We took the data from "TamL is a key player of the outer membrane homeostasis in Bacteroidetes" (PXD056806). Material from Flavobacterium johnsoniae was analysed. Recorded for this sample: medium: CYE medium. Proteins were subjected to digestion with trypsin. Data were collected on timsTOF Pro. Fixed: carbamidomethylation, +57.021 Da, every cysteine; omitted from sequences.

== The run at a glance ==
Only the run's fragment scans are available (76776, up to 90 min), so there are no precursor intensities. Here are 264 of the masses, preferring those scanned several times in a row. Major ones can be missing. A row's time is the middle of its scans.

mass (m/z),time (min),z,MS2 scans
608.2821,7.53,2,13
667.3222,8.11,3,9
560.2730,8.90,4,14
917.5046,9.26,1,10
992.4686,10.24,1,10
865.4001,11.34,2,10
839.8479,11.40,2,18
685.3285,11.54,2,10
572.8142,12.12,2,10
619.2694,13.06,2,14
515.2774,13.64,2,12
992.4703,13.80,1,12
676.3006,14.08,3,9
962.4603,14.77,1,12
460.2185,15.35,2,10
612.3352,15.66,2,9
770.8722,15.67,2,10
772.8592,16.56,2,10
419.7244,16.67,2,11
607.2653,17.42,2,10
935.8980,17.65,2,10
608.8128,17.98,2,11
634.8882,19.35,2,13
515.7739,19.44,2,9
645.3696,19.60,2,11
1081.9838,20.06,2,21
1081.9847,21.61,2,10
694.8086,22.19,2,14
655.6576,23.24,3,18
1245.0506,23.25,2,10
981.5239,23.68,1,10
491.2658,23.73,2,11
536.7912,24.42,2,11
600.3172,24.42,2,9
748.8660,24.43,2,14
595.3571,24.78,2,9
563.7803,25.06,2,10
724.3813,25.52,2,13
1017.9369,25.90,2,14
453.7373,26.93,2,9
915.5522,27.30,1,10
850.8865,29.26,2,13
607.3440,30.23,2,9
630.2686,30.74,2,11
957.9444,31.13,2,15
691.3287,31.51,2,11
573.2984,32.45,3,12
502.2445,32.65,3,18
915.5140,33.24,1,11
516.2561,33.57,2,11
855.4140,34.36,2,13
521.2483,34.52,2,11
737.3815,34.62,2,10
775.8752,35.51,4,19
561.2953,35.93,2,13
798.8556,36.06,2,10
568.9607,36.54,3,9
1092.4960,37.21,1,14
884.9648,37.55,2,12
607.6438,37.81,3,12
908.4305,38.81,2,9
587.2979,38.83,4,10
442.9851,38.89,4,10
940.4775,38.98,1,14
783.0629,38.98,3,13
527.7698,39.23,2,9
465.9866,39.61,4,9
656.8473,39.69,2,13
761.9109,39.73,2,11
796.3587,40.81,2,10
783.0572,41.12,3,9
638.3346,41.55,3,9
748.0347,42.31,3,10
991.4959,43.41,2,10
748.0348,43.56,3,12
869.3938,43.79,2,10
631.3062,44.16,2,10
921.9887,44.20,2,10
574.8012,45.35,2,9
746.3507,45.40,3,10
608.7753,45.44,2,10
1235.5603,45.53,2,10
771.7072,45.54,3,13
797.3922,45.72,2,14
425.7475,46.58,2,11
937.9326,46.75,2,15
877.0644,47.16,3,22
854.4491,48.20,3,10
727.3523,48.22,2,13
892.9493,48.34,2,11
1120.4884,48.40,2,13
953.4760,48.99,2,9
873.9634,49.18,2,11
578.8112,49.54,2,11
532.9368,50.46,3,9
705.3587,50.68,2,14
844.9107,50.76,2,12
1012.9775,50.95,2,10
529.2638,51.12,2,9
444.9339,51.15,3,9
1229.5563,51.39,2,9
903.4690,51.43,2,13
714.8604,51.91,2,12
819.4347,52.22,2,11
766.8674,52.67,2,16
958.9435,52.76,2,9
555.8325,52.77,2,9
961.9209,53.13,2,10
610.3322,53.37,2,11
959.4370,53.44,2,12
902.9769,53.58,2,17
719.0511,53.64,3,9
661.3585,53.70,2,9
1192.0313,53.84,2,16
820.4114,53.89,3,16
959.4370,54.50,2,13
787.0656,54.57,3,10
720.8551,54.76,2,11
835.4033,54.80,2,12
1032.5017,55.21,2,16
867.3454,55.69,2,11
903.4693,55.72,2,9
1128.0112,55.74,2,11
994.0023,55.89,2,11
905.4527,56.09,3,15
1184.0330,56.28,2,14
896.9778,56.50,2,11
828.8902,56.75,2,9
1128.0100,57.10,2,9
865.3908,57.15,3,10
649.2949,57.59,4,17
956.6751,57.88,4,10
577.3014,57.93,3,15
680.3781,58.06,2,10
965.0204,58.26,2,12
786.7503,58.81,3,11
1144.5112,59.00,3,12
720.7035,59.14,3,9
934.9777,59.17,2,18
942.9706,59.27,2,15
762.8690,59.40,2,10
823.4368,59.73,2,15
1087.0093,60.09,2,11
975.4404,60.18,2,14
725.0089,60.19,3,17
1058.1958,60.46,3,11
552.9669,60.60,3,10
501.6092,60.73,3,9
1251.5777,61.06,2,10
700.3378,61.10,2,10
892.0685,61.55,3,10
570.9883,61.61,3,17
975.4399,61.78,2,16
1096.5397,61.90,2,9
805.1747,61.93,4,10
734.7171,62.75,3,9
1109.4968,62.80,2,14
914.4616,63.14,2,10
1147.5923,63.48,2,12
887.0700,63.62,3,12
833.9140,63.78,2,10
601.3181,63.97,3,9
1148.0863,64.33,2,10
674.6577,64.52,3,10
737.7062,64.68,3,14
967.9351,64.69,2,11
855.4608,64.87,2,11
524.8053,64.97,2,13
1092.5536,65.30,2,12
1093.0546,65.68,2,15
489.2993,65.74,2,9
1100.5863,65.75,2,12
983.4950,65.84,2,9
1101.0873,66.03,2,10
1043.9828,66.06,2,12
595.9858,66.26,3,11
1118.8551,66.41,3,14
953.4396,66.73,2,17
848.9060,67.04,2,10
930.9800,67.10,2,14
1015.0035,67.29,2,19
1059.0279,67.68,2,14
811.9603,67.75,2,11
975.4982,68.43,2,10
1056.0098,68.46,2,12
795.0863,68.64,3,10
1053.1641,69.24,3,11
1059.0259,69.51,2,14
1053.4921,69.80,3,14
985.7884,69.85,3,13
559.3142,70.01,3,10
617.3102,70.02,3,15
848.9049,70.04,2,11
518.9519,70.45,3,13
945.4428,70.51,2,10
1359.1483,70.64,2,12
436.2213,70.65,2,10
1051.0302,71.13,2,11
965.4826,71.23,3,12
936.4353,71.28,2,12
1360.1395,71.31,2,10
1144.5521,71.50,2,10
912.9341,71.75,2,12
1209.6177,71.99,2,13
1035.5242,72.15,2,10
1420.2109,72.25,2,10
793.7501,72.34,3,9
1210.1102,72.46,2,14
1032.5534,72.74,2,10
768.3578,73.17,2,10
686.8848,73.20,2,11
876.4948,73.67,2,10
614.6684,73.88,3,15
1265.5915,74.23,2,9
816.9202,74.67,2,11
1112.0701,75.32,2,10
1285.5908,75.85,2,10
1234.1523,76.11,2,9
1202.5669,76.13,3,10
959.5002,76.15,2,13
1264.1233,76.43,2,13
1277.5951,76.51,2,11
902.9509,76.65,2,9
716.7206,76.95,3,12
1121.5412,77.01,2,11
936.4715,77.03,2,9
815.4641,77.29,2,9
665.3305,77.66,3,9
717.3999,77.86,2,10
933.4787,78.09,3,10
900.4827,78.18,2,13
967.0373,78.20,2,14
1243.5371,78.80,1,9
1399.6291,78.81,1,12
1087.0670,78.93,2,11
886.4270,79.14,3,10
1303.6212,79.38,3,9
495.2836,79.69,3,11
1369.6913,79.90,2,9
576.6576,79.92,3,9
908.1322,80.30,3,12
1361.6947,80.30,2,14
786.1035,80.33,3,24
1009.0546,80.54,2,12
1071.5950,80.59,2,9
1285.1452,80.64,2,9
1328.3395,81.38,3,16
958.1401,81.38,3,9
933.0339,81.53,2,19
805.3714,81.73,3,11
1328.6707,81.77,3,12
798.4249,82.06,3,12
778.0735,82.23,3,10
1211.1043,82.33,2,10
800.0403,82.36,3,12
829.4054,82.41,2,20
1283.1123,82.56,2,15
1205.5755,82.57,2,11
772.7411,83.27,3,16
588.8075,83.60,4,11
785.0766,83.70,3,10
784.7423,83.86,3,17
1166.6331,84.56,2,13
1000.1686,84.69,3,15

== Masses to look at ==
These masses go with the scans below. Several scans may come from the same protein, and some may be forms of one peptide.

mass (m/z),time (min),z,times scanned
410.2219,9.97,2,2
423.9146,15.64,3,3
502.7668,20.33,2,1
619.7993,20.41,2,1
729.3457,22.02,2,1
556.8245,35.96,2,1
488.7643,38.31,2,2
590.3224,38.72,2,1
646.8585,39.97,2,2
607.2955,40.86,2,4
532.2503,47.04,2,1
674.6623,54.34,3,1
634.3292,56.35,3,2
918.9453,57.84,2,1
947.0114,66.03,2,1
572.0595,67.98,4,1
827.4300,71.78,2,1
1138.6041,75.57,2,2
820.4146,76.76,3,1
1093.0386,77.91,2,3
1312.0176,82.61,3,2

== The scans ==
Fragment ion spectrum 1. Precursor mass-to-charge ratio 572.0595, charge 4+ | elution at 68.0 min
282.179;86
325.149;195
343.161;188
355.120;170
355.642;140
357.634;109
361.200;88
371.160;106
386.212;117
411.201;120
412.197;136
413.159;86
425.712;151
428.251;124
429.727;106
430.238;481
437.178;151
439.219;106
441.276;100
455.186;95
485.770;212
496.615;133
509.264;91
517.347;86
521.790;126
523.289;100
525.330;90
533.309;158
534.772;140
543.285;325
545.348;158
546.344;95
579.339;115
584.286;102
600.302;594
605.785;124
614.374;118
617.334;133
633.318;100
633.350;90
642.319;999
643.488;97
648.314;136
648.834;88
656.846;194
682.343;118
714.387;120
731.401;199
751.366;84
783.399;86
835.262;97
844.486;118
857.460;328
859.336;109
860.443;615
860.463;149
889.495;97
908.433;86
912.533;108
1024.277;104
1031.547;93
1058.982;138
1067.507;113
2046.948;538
Peak assignments:
430.24: y(4)
642.32: y(6)
857.46: y(8)
485.77: y(9)++
543.29: y(10)++
600.30: y(11)++
656.85: y(12)++
545.35: b(5)
731.40: b(7)
860.44: b(8)
534.77: y(10)-NH3++
714.39: b(7)-NH3
517.35: a(5)
343.16: int. LND
Proposed sequence: KIVGFEGEILNDISKPDGTPR (99%)
Protein: GDP-L-fucose synthase (fcl, A5FN44)

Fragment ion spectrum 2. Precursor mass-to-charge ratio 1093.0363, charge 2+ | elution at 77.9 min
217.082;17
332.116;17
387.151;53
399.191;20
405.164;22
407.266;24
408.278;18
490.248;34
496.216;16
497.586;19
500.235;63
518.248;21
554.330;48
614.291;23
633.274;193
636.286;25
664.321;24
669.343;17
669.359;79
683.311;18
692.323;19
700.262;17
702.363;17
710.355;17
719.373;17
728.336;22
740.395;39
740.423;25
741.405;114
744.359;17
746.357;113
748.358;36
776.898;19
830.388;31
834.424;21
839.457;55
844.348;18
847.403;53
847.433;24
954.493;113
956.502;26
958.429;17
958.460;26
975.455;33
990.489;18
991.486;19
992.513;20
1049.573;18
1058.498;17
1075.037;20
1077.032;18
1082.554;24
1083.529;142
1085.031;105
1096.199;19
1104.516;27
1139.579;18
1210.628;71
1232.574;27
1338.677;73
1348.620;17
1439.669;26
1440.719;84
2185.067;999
Peak assignments:
407.27: y(3)
554.33: y(4)
669.36: y(5)
740.40: y(6)
839.46: y(7)
954.49: y(8)
1082.55: y(9)
1210.63: y(10)
1338.68: y(11)
776.90: y(13)++
834.42: y(14)++
405.16: b(4)
518.25: b(5)
633.27: b(6)
746.36: b(7)
847.40: b(8)
975.46: b(9)
990.49: y(17)-NH3++
387.15: b(4)-H2O
500.24: b(5)-H2O
728.34: b(7)-H2O
958.43: b(9)-NH3
490.25: a(5)
2185.07: prec
Proposed sequence: TSSELDLTQQQDVADFFLK (99%)
Protein: GDP-L-fucose synthase (fcl, A5FN44)

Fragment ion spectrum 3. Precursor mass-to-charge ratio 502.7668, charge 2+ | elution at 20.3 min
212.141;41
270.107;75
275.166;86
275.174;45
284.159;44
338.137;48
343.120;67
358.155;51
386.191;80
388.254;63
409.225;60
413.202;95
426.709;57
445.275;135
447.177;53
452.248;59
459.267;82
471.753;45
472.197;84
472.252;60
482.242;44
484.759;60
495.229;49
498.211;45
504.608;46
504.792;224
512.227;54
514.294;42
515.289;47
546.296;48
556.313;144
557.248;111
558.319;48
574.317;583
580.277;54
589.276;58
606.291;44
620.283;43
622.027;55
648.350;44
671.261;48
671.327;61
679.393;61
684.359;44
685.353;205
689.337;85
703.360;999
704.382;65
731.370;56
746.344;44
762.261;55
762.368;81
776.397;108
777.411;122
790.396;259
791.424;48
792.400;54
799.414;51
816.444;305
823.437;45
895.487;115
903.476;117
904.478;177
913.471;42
Peak assignments:
275.17: y(2)
388.25: y(3)
445.28: y(4)
574.32: y(5)
703.36: y(6)
816.44: y(7)
903.48: y(8)
452.25: y(8)++
556.31: y(5)-H2O
685.35: y(6)-H2O
799.41: y(7)-NH3
284.16: b(3)-H2O
413.20: b(4)-H2O
Proposed sequence: TSLEEGIQK (99%)
Protein: GDP-L-fucose synthase (fcl, A5FN44)

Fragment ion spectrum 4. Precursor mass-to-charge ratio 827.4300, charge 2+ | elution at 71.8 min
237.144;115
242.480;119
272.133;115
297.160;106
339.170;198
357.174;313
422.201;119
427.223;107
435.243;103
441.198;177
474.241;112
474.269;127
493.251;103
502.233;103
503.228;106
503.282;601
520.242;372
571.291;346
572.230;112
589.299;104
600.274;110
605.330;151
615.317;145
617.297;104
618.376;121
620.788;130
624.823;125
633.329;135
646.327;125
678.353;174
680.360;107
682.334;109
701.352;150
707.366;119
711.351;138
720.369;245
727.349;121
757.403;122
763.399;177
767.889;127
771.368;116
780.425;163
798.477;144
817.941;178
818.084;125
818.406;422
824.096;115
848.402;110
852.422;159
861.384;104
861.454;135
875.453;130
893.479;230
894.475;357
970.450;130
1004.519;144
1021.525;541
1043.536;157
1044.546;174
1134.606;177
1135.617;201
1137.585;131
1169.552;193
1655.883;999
Peak assignments:
503.28: y(4)
893.48: y(7)
1021.53: y(8)
1134.61: y(9)
357.17: b(3)
520.24: b(4)
633.33: b(5)
875.45: y(7)-H2O
1004.52: y(8)-NH3
339.17: b(3)-H2O
502.23: b(4)-H2O
615.32: b(5)-H2O
605.33: a(5)
818.41: prec-H2O++
1135.62: y(9) 13C
Proposed sequence: EINYIQNYIDLQK (90%)
Protein: Histidine kinase (SAMN05444388_101232, A0A1M6RFX4)

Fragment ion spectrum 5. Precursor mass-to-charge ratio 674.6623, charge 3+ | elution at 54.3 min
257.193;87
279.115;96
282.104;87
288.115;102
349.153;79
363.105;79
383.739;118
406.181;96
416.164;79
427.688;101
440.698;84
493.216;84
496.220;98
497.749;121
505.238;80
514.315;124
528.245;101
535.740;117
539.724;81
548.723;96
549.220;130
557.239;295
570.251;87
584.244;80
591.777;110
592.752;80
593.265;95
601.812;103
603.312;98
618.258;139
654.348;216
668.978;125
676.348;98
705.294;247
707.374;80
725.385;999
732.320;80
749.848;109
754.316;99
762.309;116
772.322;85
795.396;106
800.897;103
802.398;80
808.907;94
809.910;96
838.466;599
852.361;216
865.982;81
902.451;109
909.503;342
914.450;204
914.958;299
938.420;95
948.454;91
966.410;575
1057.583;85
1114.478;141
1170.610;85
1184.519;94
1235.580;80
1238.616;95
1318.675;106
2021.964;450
Peak assignments:
654.35: y(5)
725.39: y(6)
838.47: y(7)
909.50: y(8)
1170.61: y(10)
808.91: y(14)++
914.45: y(16)++
406.18: b(4)
618.26: b(6)
705.29: b(7)
852.36: b(8)
966.41: b(9)
557.24: b(10)++
1184.52: b(11)
592.75: b(11)++
938.42: b(17)++
707.37: y(6)-H2O
548.72: b(10)-NH3++
584.24: b(11)-NH3++
668.98: prec-NH3+++
2021.96: prec
496.22: int. SFNF
549.22: b(10)-NH3++ 13C
914.96: y(16)++ 13C
Proposed sequence: GHPNPDSFNFAIAESYKK (99%)
Protein: NAD(P)H dehydrogenase (Quinone) (Fjoh_4532, A5FB81)

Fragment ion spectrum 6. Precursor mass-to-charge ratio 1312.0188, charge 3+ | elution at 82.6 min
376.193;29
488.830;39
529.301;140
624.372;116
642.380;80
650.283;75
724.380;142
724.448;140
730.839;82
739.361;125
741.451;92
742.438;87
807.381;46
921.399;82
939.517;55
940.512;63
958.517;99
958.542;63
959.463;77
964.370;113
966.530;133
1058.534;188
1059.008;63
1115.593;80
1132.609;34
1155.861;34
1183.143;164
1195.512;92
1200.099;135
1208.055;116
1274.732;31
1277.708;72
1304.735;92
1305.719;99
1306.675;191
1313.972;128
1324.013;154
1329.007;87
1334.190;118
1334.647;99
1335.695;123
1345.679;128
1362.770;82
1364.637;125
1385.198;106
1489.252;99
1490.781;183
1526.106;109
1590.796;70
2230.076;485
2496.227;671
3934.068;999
Peak assignments:
376.19: y(3)
921.40: y(8)
1364.64: y(12)
739.36: y(13)++
1590.80: y(14)
1200.10: y(23)++
2496.23: y(24)
1489.25: y(29)++
642.38: b(7)
741.45: b(8)
730.84: y(13)-NH3++
624.37: b(7)-H2O
939.52: b(10)-H2O
940.51: b(10)-H2O 13C
Proposed sequence: IVTTAGVVSEPITGLPAVNPANQGGLLGLCLDPDFASNR (90%)
Protein: Glucose sorbosone dehydrogenase (Fjoh_3307, A5FEP9)

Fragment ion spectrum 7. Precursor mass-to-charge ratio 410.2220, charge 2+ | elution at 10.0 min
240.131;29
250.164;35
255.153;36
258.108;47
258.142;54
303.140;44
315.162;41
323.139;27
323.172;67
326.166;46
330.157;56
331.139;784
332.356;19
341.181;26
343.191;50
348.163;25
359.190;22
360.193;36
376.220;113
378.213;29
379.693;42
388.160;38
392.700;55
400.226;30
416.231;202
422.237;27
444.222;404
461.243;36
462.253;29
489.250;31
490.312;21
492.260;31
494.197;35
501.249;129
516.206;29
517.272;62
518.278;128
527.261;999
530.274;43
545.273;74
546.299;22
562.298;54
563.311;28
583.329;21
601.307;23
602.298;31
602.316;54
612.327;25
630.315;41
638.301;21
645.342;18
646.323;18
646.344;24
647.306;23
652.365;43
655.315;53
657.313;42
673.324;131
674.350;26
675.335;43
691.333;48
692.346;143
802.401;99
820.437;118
Peak assignments:
376.22: y(4)
562.30: y(5)
258.14: b(3)
444.22: b(4)
501.25: b(5)
602.30: b(6)
673.32: b(7)
359.19: y(4)-NH3
545.27: y(5)-NH3
240.13: b(3)-H2O
655.32: b(7)-H2O
416.23: a(4)
331.14: int. SWG
Proposed sequence: GLSWGTAK (90%)
Protein: Ketoacyl-ACP synthase III (BKM63_13490, A0A1J7BSE8)

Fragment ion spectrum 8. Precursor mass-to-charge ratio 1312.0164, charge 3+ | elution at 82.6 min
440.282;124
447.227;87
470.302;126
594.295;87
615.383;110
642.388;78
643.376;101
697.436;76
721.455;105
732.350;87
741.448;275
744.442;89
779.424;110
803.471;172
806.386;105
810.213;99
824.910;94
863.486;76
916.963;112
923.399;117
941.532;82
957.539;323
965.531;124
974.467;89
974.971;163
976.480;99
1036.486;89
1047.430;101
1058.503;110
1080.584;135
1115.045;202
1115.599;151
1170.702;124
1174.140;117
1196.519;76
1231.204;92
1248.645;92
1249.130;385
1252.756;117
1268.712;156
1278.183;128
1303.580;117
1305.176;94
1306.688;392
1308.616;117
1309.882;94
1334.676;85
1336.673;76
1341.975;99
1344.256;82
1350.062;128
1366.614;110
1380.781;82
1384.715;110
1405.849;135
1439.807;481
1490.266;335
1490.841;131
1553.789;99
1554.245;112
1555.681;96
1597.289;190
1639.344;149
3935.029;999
Peak assignments:
447.23: y(4)
594.30: y(5)
806.39: y(7)
916.96: y(17)++
1115.05: y(21)++
1305.18: y(25)++
1553.79: y(30)++
1597.29: y(31)++
642.39: b(7)
741.45: b(8)
957.54: b(10)
1268.71: b(13)
Proposed sequence: IVTTAGVVSEPITGLPAVNPANQGGLLGLCLDPDFASNR (90%)
Protein: Glucose sorbosone dehydrogenase (Fjoh_3307, A5FEP9)

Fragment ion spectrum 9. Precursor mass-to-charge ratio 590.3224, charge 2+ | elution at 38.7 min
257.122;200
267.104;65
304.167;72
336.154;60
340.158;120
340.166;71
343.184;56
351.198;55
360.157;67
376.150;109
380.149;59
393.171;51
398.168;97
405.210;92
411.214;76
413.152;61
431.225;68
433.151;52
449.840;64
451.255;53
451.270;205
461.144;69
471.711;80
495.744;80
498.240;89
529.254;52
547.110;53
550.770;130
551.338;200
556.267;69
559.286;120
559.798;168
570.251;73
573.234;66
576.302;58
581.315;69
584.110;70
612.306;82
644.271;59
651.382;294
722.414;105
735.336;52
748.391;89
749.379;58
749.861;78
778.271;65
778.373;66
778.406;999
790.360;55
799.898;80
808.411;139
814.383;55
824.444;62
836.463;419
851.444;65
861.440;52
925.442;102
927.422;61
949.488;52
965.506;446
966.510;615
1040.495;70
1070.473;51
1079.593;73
Peak assignments:
451.27: y(3)
651.38: y(5)
722.41: y(6)
836.46: y(7)
965.51: y(8)
529.25: b(5)
612.31: b(6)-H2O
824.44: b(8)-H2O
581.32: prec-H2O++
Proposed sequence: TIENATVIYR (99%)
Protein: Glucose sorbosone dehydrogenase (Fjoh_3307, A5FEP9)
Probable second peptide in the scan: AANM[Oxidation]PYITER, 2+, precursor 591.28. Ions: b(3) 257.12, y(3) 405.21, y(6) 778.41, y(7) 925.44

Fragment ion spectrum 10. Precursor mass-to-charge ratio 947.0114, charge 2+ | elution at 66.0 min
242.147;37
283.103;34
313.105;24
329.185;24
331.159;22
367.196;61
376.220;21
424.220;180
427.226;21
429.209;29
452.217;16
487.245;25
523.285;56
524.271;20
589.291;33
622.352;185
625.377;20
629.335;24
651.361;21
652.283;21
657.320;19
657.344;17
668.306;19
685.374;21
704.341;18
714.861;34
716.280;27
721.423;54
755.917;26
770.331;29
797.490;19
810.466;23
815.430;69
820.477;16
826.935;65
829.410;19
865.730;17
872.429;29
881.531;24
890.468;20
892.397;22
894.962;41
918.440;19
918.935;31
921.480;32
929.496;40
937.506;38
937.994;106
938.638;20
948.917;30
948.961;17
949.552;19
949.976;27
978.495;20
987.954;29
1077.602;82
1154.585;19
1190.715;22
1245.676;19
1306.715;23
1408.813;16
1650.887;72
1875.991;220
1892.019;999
Peak assignments: no ion series assigned
Proposed sequence: unidentified
Seems to contain ions of: LQSGTTNLEQVVVVGYGK, 2+, precursor 946.51. Ions: b(3) 329.19, y(3) 367.20, y(4) 424.22, y(5) 523.29, y(6) 622.35, y(7) 721.42, b(8) 815.43

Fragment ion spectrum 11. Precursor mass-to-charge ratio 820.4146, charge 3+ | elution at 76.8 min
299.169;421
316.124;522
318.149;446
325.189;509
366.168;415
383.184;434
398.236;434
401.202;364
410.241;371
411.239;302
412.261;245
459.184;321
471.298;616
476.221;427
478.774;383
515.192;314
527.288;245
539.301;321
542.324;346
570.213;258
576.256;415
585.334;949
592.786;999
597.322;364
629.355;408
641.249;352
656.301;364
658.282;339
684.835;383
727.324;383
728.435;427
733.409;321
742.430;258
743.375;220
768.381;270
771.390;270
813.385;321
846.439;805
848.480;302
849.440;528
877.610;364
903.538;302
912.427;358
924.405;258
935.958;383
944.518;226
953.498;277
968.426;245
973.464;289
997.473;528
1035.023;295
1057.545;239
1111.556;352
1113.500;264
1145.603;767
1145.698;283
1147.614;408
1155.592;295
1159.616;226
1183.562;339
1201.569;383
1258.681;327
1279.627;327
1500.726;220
Peak assignments:
471.30: y(4)
585.33: y(5)
846.44: y(7)
1145.60: y(10)
1258.68: y(11)
459.18: b(6)
658.28: b(8)
1201.57: b(13)
1500.73: b(16)
1057.55: y(9)-NH3
641.25: b(8)-NH3
1183.56: b(13)-H2O
299.17: int. AQV
325.19: int. PNL
401.20: int. TIAD
Proposed sequence: GADASGAQVETITIADLNFNPNLK (90%)
Protein: NAD(P)H dehydrogenase (Quinone) (Fjoh_4532, A5FB81)

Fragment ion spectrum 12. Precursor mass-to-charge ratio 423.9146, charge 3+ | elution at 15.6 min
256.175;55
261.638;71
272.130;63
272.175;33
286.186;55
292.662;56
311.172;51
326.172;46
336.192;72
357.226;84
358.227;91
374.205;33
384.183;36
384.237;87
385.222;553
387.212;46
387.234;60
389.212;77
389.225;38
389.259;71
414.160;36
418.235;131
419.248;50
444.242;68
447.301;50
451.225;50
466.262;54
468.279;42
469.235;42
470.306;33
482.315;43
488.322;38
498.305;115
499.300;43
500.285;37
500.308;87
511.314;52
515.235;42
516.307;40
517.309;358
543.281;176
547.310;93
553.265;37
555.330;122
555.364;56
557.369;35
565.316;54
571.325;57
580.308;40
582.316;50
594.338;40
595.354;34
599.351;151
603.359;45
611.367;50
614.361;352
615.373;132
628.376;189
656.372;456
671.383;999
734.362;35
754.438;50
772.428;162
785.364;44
Peak assignments:
418.24: y(3)
517.31: y(4)
614.36: y(5)
671.38: y(6)
336.19: y(6)++
772.43: y(7)
256.18: b(2)
385.22: b(3)
498.31: b(4)
599.35: b(5)
656.37: b(6)
286.19: y(2)-NH3
499.30: y(4)-H2O
500.29: y(4)-NH3
582.32: b(5)-NH3
357.23: a(3)
470.31: a(4)
628.38: a(6)
Proposed sequence: RVEITGPVDRK (99%)
Protein: Malate synthase (Fjoh_1738, A5FJ45)

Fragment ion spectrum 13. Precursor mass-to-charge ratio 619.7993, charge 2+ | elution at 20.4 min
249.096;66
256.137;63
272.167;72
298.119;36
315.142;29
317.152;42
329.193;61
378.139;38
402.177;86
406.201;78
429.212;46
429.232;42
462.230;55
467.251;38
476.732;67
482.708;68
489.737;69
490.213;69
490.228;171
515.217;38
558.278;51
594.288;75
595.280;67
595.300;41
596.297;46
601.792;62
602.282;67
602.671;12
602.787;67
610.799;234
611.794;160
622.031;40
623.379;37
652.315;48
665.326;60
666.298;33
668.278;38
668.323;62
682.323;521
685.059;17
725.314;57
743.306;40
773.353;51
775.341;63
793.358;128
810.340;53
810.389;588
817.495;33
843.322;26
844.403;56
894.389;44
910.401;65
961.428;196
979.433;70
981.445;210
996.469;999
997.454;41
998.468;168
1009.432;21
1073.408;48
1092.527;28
Peak assignments:
272.17: y(2)
329.19: y(3)
595.30: y(5)
682.32: y(6)
810.39: y(7)
996.47: y(8)
429.21: b(3)
773.35: b(6)
910.40: b(7)
793.36: y(7)-NH3
979.43: y(8)-NH3
489.74: y(8)-H2O++
490.23: y(8)-NH3++
1092.53: y(9)-NH3
610.80: prec-H2O++
402.18: int. WQS
Proposed sequence: EIWQSEHGPR (99%)
Protein: Glucose sorbosone dehydrogenase (Fjoh_3307, A5FEP9)

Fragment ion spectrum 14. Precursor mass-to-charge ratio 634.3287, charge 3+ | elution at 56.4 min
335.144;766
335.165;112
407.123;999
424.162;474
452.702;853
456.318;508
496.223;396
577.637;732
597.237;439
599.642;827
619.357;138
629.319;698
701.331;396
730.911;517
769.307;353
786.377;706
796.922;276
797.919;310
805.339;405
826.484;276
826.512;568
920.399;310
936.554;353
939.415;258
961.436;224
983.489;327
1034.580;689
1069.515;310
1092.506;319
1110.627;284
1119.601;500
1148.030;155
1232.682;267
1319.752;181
Peak assignments:
826.51: y(8)
1034.58: y(10)
1319.75: y(12)
796.92: y(15)++
424.16: b(4)
730.91: y(14)-NH3++
407.12: b(4)-NH3
920.40: b(9)-H2O
Proposed sequence: NGHDGTWVAHPDLVAIAK (90%)
Protein: Malate synthase (Fjoh_1738, A5FJ45)

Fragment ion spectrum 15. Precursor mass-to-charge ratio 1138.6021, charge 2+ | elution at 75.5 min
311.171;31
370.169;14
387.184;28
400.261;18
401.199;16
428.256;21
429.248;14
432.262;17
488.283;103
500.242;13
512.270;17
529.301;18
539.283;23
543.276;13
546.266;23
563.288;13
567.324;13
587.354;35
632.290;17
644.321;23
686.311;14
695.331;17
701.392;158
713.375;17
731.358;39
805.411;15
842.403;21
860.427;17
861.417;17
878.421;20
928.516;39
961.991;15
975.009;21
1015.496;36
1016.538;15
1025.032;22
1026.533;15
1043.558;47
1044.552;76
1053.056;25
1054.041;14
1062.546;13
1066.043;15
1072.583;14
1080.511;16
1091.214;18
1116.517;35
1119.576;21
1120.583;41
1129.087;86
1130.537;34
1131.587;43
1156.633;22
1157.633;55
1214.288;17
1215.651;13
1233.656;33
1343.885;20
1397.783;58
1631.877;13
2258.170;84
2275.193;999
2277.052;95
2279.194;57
Peak assignments: no ion series assigned
Proposed sequence: no peptide assigned
Seems to contain ions of: VAGVTESSFQLIDNINVGGQVK, 2+, precursor 1138.10. Ions: y(5) 488.28, y(6) 587.35, b(7) 644.32, y(7) 701.39, b(8) 731.36, b(9) 878.42, y(9) 928.52, y(11) 1156.63, y(13) 1397.78, y(15) 1631.88

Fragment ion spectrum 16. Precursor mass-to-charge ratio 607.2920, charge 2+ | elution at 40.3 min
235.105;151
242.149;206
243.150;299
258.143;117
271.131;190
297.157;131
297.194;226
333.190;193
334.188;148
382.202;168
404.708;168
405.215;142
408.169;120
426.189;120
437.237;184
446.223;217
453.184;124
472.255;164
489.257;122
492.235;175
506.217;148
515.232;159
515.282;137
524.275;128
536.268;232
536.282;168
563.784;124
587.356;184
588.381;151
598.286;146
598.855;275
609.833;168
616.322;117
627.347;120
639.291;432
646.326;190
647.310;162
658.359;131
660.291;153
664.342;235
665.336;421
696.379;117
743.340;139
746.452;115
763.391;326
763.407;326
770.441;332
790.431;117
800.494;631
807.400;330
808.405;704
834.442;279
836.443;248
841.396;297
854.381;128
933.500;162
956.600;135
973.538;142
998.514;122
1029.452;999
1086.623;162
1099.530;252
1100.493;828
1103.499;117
Peak assignments:
524.28: y(4)
639.29: y(5)
841.40: y(7)
1029.45: y(9)
515.23: y(9)++
1100.49: y(10)
242.15: b(3)
405.22: y(3)-H2O
506.22: y(9)-H2O++
598.29: prec-H2O++
Proposed sequence: IAGMTTDTEFK (99%)
Protein: Glucose sorbosone dehydrogenase (Fjoh_3307, A5FEP9)

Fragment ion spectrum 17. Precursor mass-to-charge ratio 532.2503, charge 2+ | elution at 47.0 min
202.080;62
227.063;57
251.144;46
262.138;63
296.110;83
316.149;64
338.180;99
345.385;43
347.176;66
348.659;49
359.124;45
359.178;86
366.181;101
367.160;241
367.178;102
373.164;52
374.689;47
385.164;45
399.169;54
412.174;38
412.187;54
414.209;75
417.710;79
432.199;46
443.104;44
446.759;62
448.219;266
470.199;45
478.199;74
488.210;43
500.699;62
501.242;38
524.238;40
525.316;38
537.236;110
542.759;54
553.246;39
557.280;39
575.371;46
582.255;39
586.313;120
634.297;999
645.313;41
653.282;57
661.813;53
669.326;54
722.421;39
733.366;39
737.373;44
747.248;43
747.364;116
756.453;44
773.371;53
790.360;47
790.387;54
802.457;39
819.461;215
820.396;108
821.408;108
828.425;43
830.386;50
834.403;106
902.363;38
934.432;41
Peak assignments:
262.14: y(2)
448.22: y(3)
634.30: y(4)
733.37: y(5)
820.40: y(6)
934.43: y(7)
227.06: b(2)-NH3
412.19: b(4)-H2O
Proposed sequence: ENSVWWDK (90%)
Protein: NAD(P)H dehydrogenase (Quinone) (Fjoh_4532, A5FB81)
Probable second peptide in the scan: DLSPLAGM[Oxidation]DK, 2+, precursor 531.76. Ions: b(3) 316.15, y(5) 537.24, y(7) 747.36, y(8) 834.40

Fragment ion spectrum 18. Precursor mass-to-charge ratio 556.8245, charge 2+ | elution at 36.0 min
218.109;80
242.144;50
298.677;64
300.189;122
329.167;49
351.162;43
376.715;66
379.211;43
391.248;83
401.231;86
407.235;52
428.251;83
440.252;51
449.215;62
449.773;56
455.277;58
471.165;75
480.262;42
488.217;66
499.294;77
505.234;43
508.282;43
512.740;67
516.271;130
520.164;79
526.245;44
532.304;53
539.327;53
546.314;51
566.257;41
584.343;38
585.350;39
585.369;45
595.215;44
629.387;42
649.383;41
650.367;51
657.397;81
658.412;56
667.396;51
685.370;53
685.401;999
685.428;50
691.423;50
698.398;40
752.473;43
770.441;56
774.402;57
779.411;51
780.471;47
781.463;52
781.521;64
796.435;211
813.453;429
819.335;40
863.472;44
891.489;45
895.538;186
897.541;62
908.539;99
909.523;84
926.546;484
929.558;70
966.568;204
Peak assignments:
218.11: y(2)
584.34: y(5)
813.45: y(7)
407.24: y(7)++
926.55: y(8)
300.19: b(3)
428.25: b(4)
685.40: b(6)
895.54: b(8)
966.57: b(9)
796.44: y(7)-NH3
908.54: y(8)-H2O
909.52: y(8)-NH3
667.40: b(6)-H2O
Proposed sequence: SVLQTRPLAQ (99%)
Protein: Glucose sorbosone dehydrogenase (Fjoh_3307, A5FEP9)

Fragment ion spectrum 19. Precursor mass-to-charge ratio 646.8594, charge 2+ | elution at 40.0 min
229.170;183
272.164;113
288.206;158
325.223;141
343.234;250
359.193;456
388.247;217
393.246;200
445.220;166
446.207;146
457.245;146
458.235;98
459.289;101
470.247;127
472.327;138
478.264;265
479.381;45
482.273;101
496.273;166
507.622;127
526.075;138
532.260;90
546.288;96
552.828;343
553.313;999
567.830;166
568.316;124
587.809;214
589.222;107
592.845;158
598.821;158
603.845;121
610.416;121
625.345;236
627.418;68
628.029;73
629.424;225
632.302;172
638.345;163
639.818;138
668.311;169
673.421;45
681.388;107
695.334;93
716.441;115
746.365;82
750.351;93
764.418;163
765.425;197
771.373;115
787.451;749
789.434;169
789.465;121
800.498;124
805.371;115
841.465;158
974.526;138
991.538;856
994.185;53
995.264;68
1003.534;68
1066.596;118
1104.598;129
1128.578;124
Peak assignments:
343.23: y(3)
627.42: y(6)
787.45: y(7)
991.54: y(9)
496.27: y(9)++
359.19: b(4)
325.22: y(3)-H2O
1128.58: b(11)-H2O
638.35: prec-NH3++
445.22: int. CGVK
Proposed sequence: STLGFCGVKPVK (90%)
Protein: NAD(P)H dehydrogenase (Quinone) (Fjoh_4532, A5FB81)

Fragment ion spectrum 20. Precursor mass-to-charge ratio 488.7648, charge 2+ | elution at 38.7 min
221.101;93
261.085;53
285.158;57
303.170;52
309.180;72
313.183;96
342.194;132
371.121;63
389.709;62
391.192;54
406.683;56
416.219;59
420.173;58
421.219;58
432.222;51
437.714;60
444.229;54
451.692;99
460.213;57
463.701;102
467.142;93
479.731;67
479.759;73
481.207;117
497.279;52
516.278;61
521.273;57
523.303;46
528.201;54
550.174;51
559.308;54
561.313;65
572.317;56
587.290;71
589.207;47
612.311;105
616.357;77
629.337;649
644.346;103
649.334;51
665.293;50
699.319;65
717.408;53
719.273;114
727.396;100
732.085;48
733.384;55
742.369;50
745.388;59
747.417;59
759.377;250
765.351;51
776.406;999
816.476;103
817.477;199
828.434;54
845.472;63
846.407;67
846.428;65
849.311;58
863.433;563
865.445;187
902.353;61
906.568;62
Peak assignments:
416.22: y(4)
572.32: y(5)
629.34: y(6)
776.41: y(7)
863.43: y(8)
432.22: y(8)++
561.31: b(5)
745.39: b(7)
612.31: y(6)-NH3
759.38: y(7)-NH3
846.41: y(8)-NH3
727.40: b(7)-H2O
717.41: a(7)
479.76: prec-H2O++
Proposed sequence: LSFGRPSVN (99%)
Protein: NAD(P)H dehydrogenase (Quinone) (Fjoh_4532, A5FB81)

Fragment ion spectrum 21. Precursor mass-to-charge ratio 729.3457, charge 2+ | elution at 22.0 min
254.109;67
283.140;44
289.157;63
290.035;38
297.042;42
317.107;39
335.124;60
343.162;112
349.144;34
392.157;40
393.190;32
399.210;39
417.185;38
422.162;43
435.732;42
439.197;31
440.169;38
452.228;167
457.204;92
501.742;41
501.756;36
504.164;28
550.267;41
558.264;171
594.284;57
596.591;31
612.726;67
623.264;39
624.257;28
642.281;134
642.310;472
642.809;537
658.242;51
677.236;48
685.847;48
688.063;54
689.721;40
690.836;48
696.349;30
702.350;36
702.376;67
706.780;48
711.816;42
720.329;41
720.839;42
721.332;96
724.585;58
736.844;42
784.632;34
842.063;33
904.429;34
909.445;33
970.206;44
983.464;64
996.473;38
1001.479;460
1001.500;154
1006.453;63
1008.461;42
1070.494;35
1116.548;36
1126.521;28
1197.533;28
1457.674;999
Peak assignments:
289.16: y(3)
452.23: y(4)
702.38: y(6)
904.43: y(8)
1001.48: y(9)
558.26: y(10)++
642.31: y(12)++
343.16: b(4)
457.20: b(5)
1006.45: b(10)
642.28: b(13)++
983.46: y(9)-H2O
254.11: b(3)-H2O
439.20: b(5)-H2O
624.26: b(7)-NH3
720.33: prec-H2O++
720.84: prec-NH3++
1457.67: prec
283.14: int. PAN
642.81: y(12)++ 13C
Proposed sequence: SSPANPSDLHYGGR (99%)
Protein: Glucose sorbosone dehydrogenase (Fjoh_3307, A5FEP9)

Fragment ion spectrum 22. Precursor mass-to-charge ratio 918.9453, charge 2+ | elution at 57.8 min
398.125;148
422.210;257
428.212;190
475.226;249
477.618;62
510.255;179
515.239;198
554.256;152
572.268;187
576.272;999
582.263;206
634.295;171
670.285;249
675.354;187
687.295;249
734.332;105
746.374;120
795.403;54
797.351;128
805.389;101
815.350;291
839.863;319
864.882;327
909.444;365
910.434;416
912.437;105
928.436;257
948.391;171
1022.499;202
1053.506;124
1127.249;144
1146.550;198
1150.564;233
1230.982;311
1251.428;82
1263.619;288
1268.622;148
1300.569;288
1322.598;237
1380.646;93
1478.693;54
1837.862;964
Peak assignments:
475.23: y(4)
576.27: y(5)
746.37: y(7)
909.44: y(8)
515.24: b(5)
572.27: b(6)
687.30: b(7)
815.35: b(9)
928.44: b(10)
554.26: b(6)-H2O
797.35: b(9)-H2O
910.43: prec-NH3++
Proposed sequence: DITQGGDGALYAVTDQGR (99%)
Protein: Glucose sorbosone dehydrogenase (Fjoh_3307, A5FEP9)

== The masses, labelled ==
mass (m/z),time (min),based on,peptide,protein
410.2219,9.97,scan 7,GLSWGTAK,Ketoacyl-ACP synthase III (A0A1J7BSE8)
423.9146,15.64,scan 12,RVEITGPVDRK,Malate synthase (A5FJ45)
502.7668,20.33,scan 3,TSLEEGIQK,fcl
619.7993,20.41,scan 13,EIWQSEHGPR,Glucose sorbosone dehydrogenase (A5FEP9)
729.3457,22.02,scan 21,SSPANPSDLHYGGR,Glucose sorbosone dehydrogenase (A5FEP9)
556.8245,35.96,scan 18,SVLQTRPLAQ,Glucose sorbosone dehydrogenase (A5FEP9)
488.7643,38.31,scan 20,LSFGRPSVN,NAD(P)H dehydrogenase (Quinone) (A5FB81)
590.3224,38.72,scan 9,TIENATVIYR,Glucose sorbosone dehydrogenase (A5FEP9)
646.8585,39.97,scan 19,STLGFCGVKPVK,NAD(P)H dehydrogenase (Quinone) (A5FB81)
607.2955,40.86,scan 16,IAGMTTDTEFK,Glucose sorbosone dehydrogenase (A5FEP9)
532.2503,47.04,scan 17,ENSVWWDK,NAD(P)H dehydrogenase (Quinone) (A5FB81)
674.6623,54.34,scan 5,GHPNPDSFNFAIAESYKK,NAD(P)H dehydrogenase (Quinone) (A5FB81)
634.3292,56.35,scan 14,NGHDGTWVAHPDLVAIAK,Malate synthase (A5FJ45)
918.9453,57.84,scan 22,DITQGGDGALYAVTDQGR,Glucose sorbosone dehydrogenase (A5FEP9)
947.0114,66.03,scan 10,unassigned,-
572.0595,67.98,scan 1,KIVGFEGEILNDISKPDGTPR,fcl
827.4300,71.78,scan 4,EINYIQNYIDLQK,Histidine kinase (A0A1M6RFX4)
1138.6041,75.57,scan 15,unassigned,-
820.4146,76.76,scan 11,GADASGAQVETITIADLNFNPNLK,NAD(P)H dehydrogenase (Quinone) (A5FB81)
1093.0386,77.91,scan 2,TSSELDLTQQQDVADFFLK,fcl
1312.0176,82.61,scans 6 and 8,IVTTAGVVSEPITGLPAVNPANQGGLLGLCLDPDFASNR,Glucose sorbosone dehydrogenase (A5FEP9)

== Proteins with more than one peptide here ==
- Scans 1, 2 and 3: 3 peptides of GDP-L-fucose synthase (fcl, A5FN44). These scans cover residues 36-54, 254-274 and 291-299 of its 311 residues.
- Scans 5, 11, 17, 19 and 20: 5 peptides of NAD(P)H dehydrogenase (Quinone) (Fjoh_4532, A5FB81). These scans cover residues 9-50, 109-116, 138-146 and 151-162 of its 192 residues.
- Scans 6, 8, 9, 13, 16, 18, 21 and 22: 7 peptides of Glucose sorbosone dehydrogenase (Fjoh_3307, A5FEP9). These scans cover residues 55-65, 99-137, 166-189, 206-215, 268-277 and 384-401 of its 408 residues.
- Scans 12 and 14: 2 peptides of Malate synthase (Fjoh_1738, A5FJ45). These scans cover residues 99-109 and 369-386 of its 540 residues.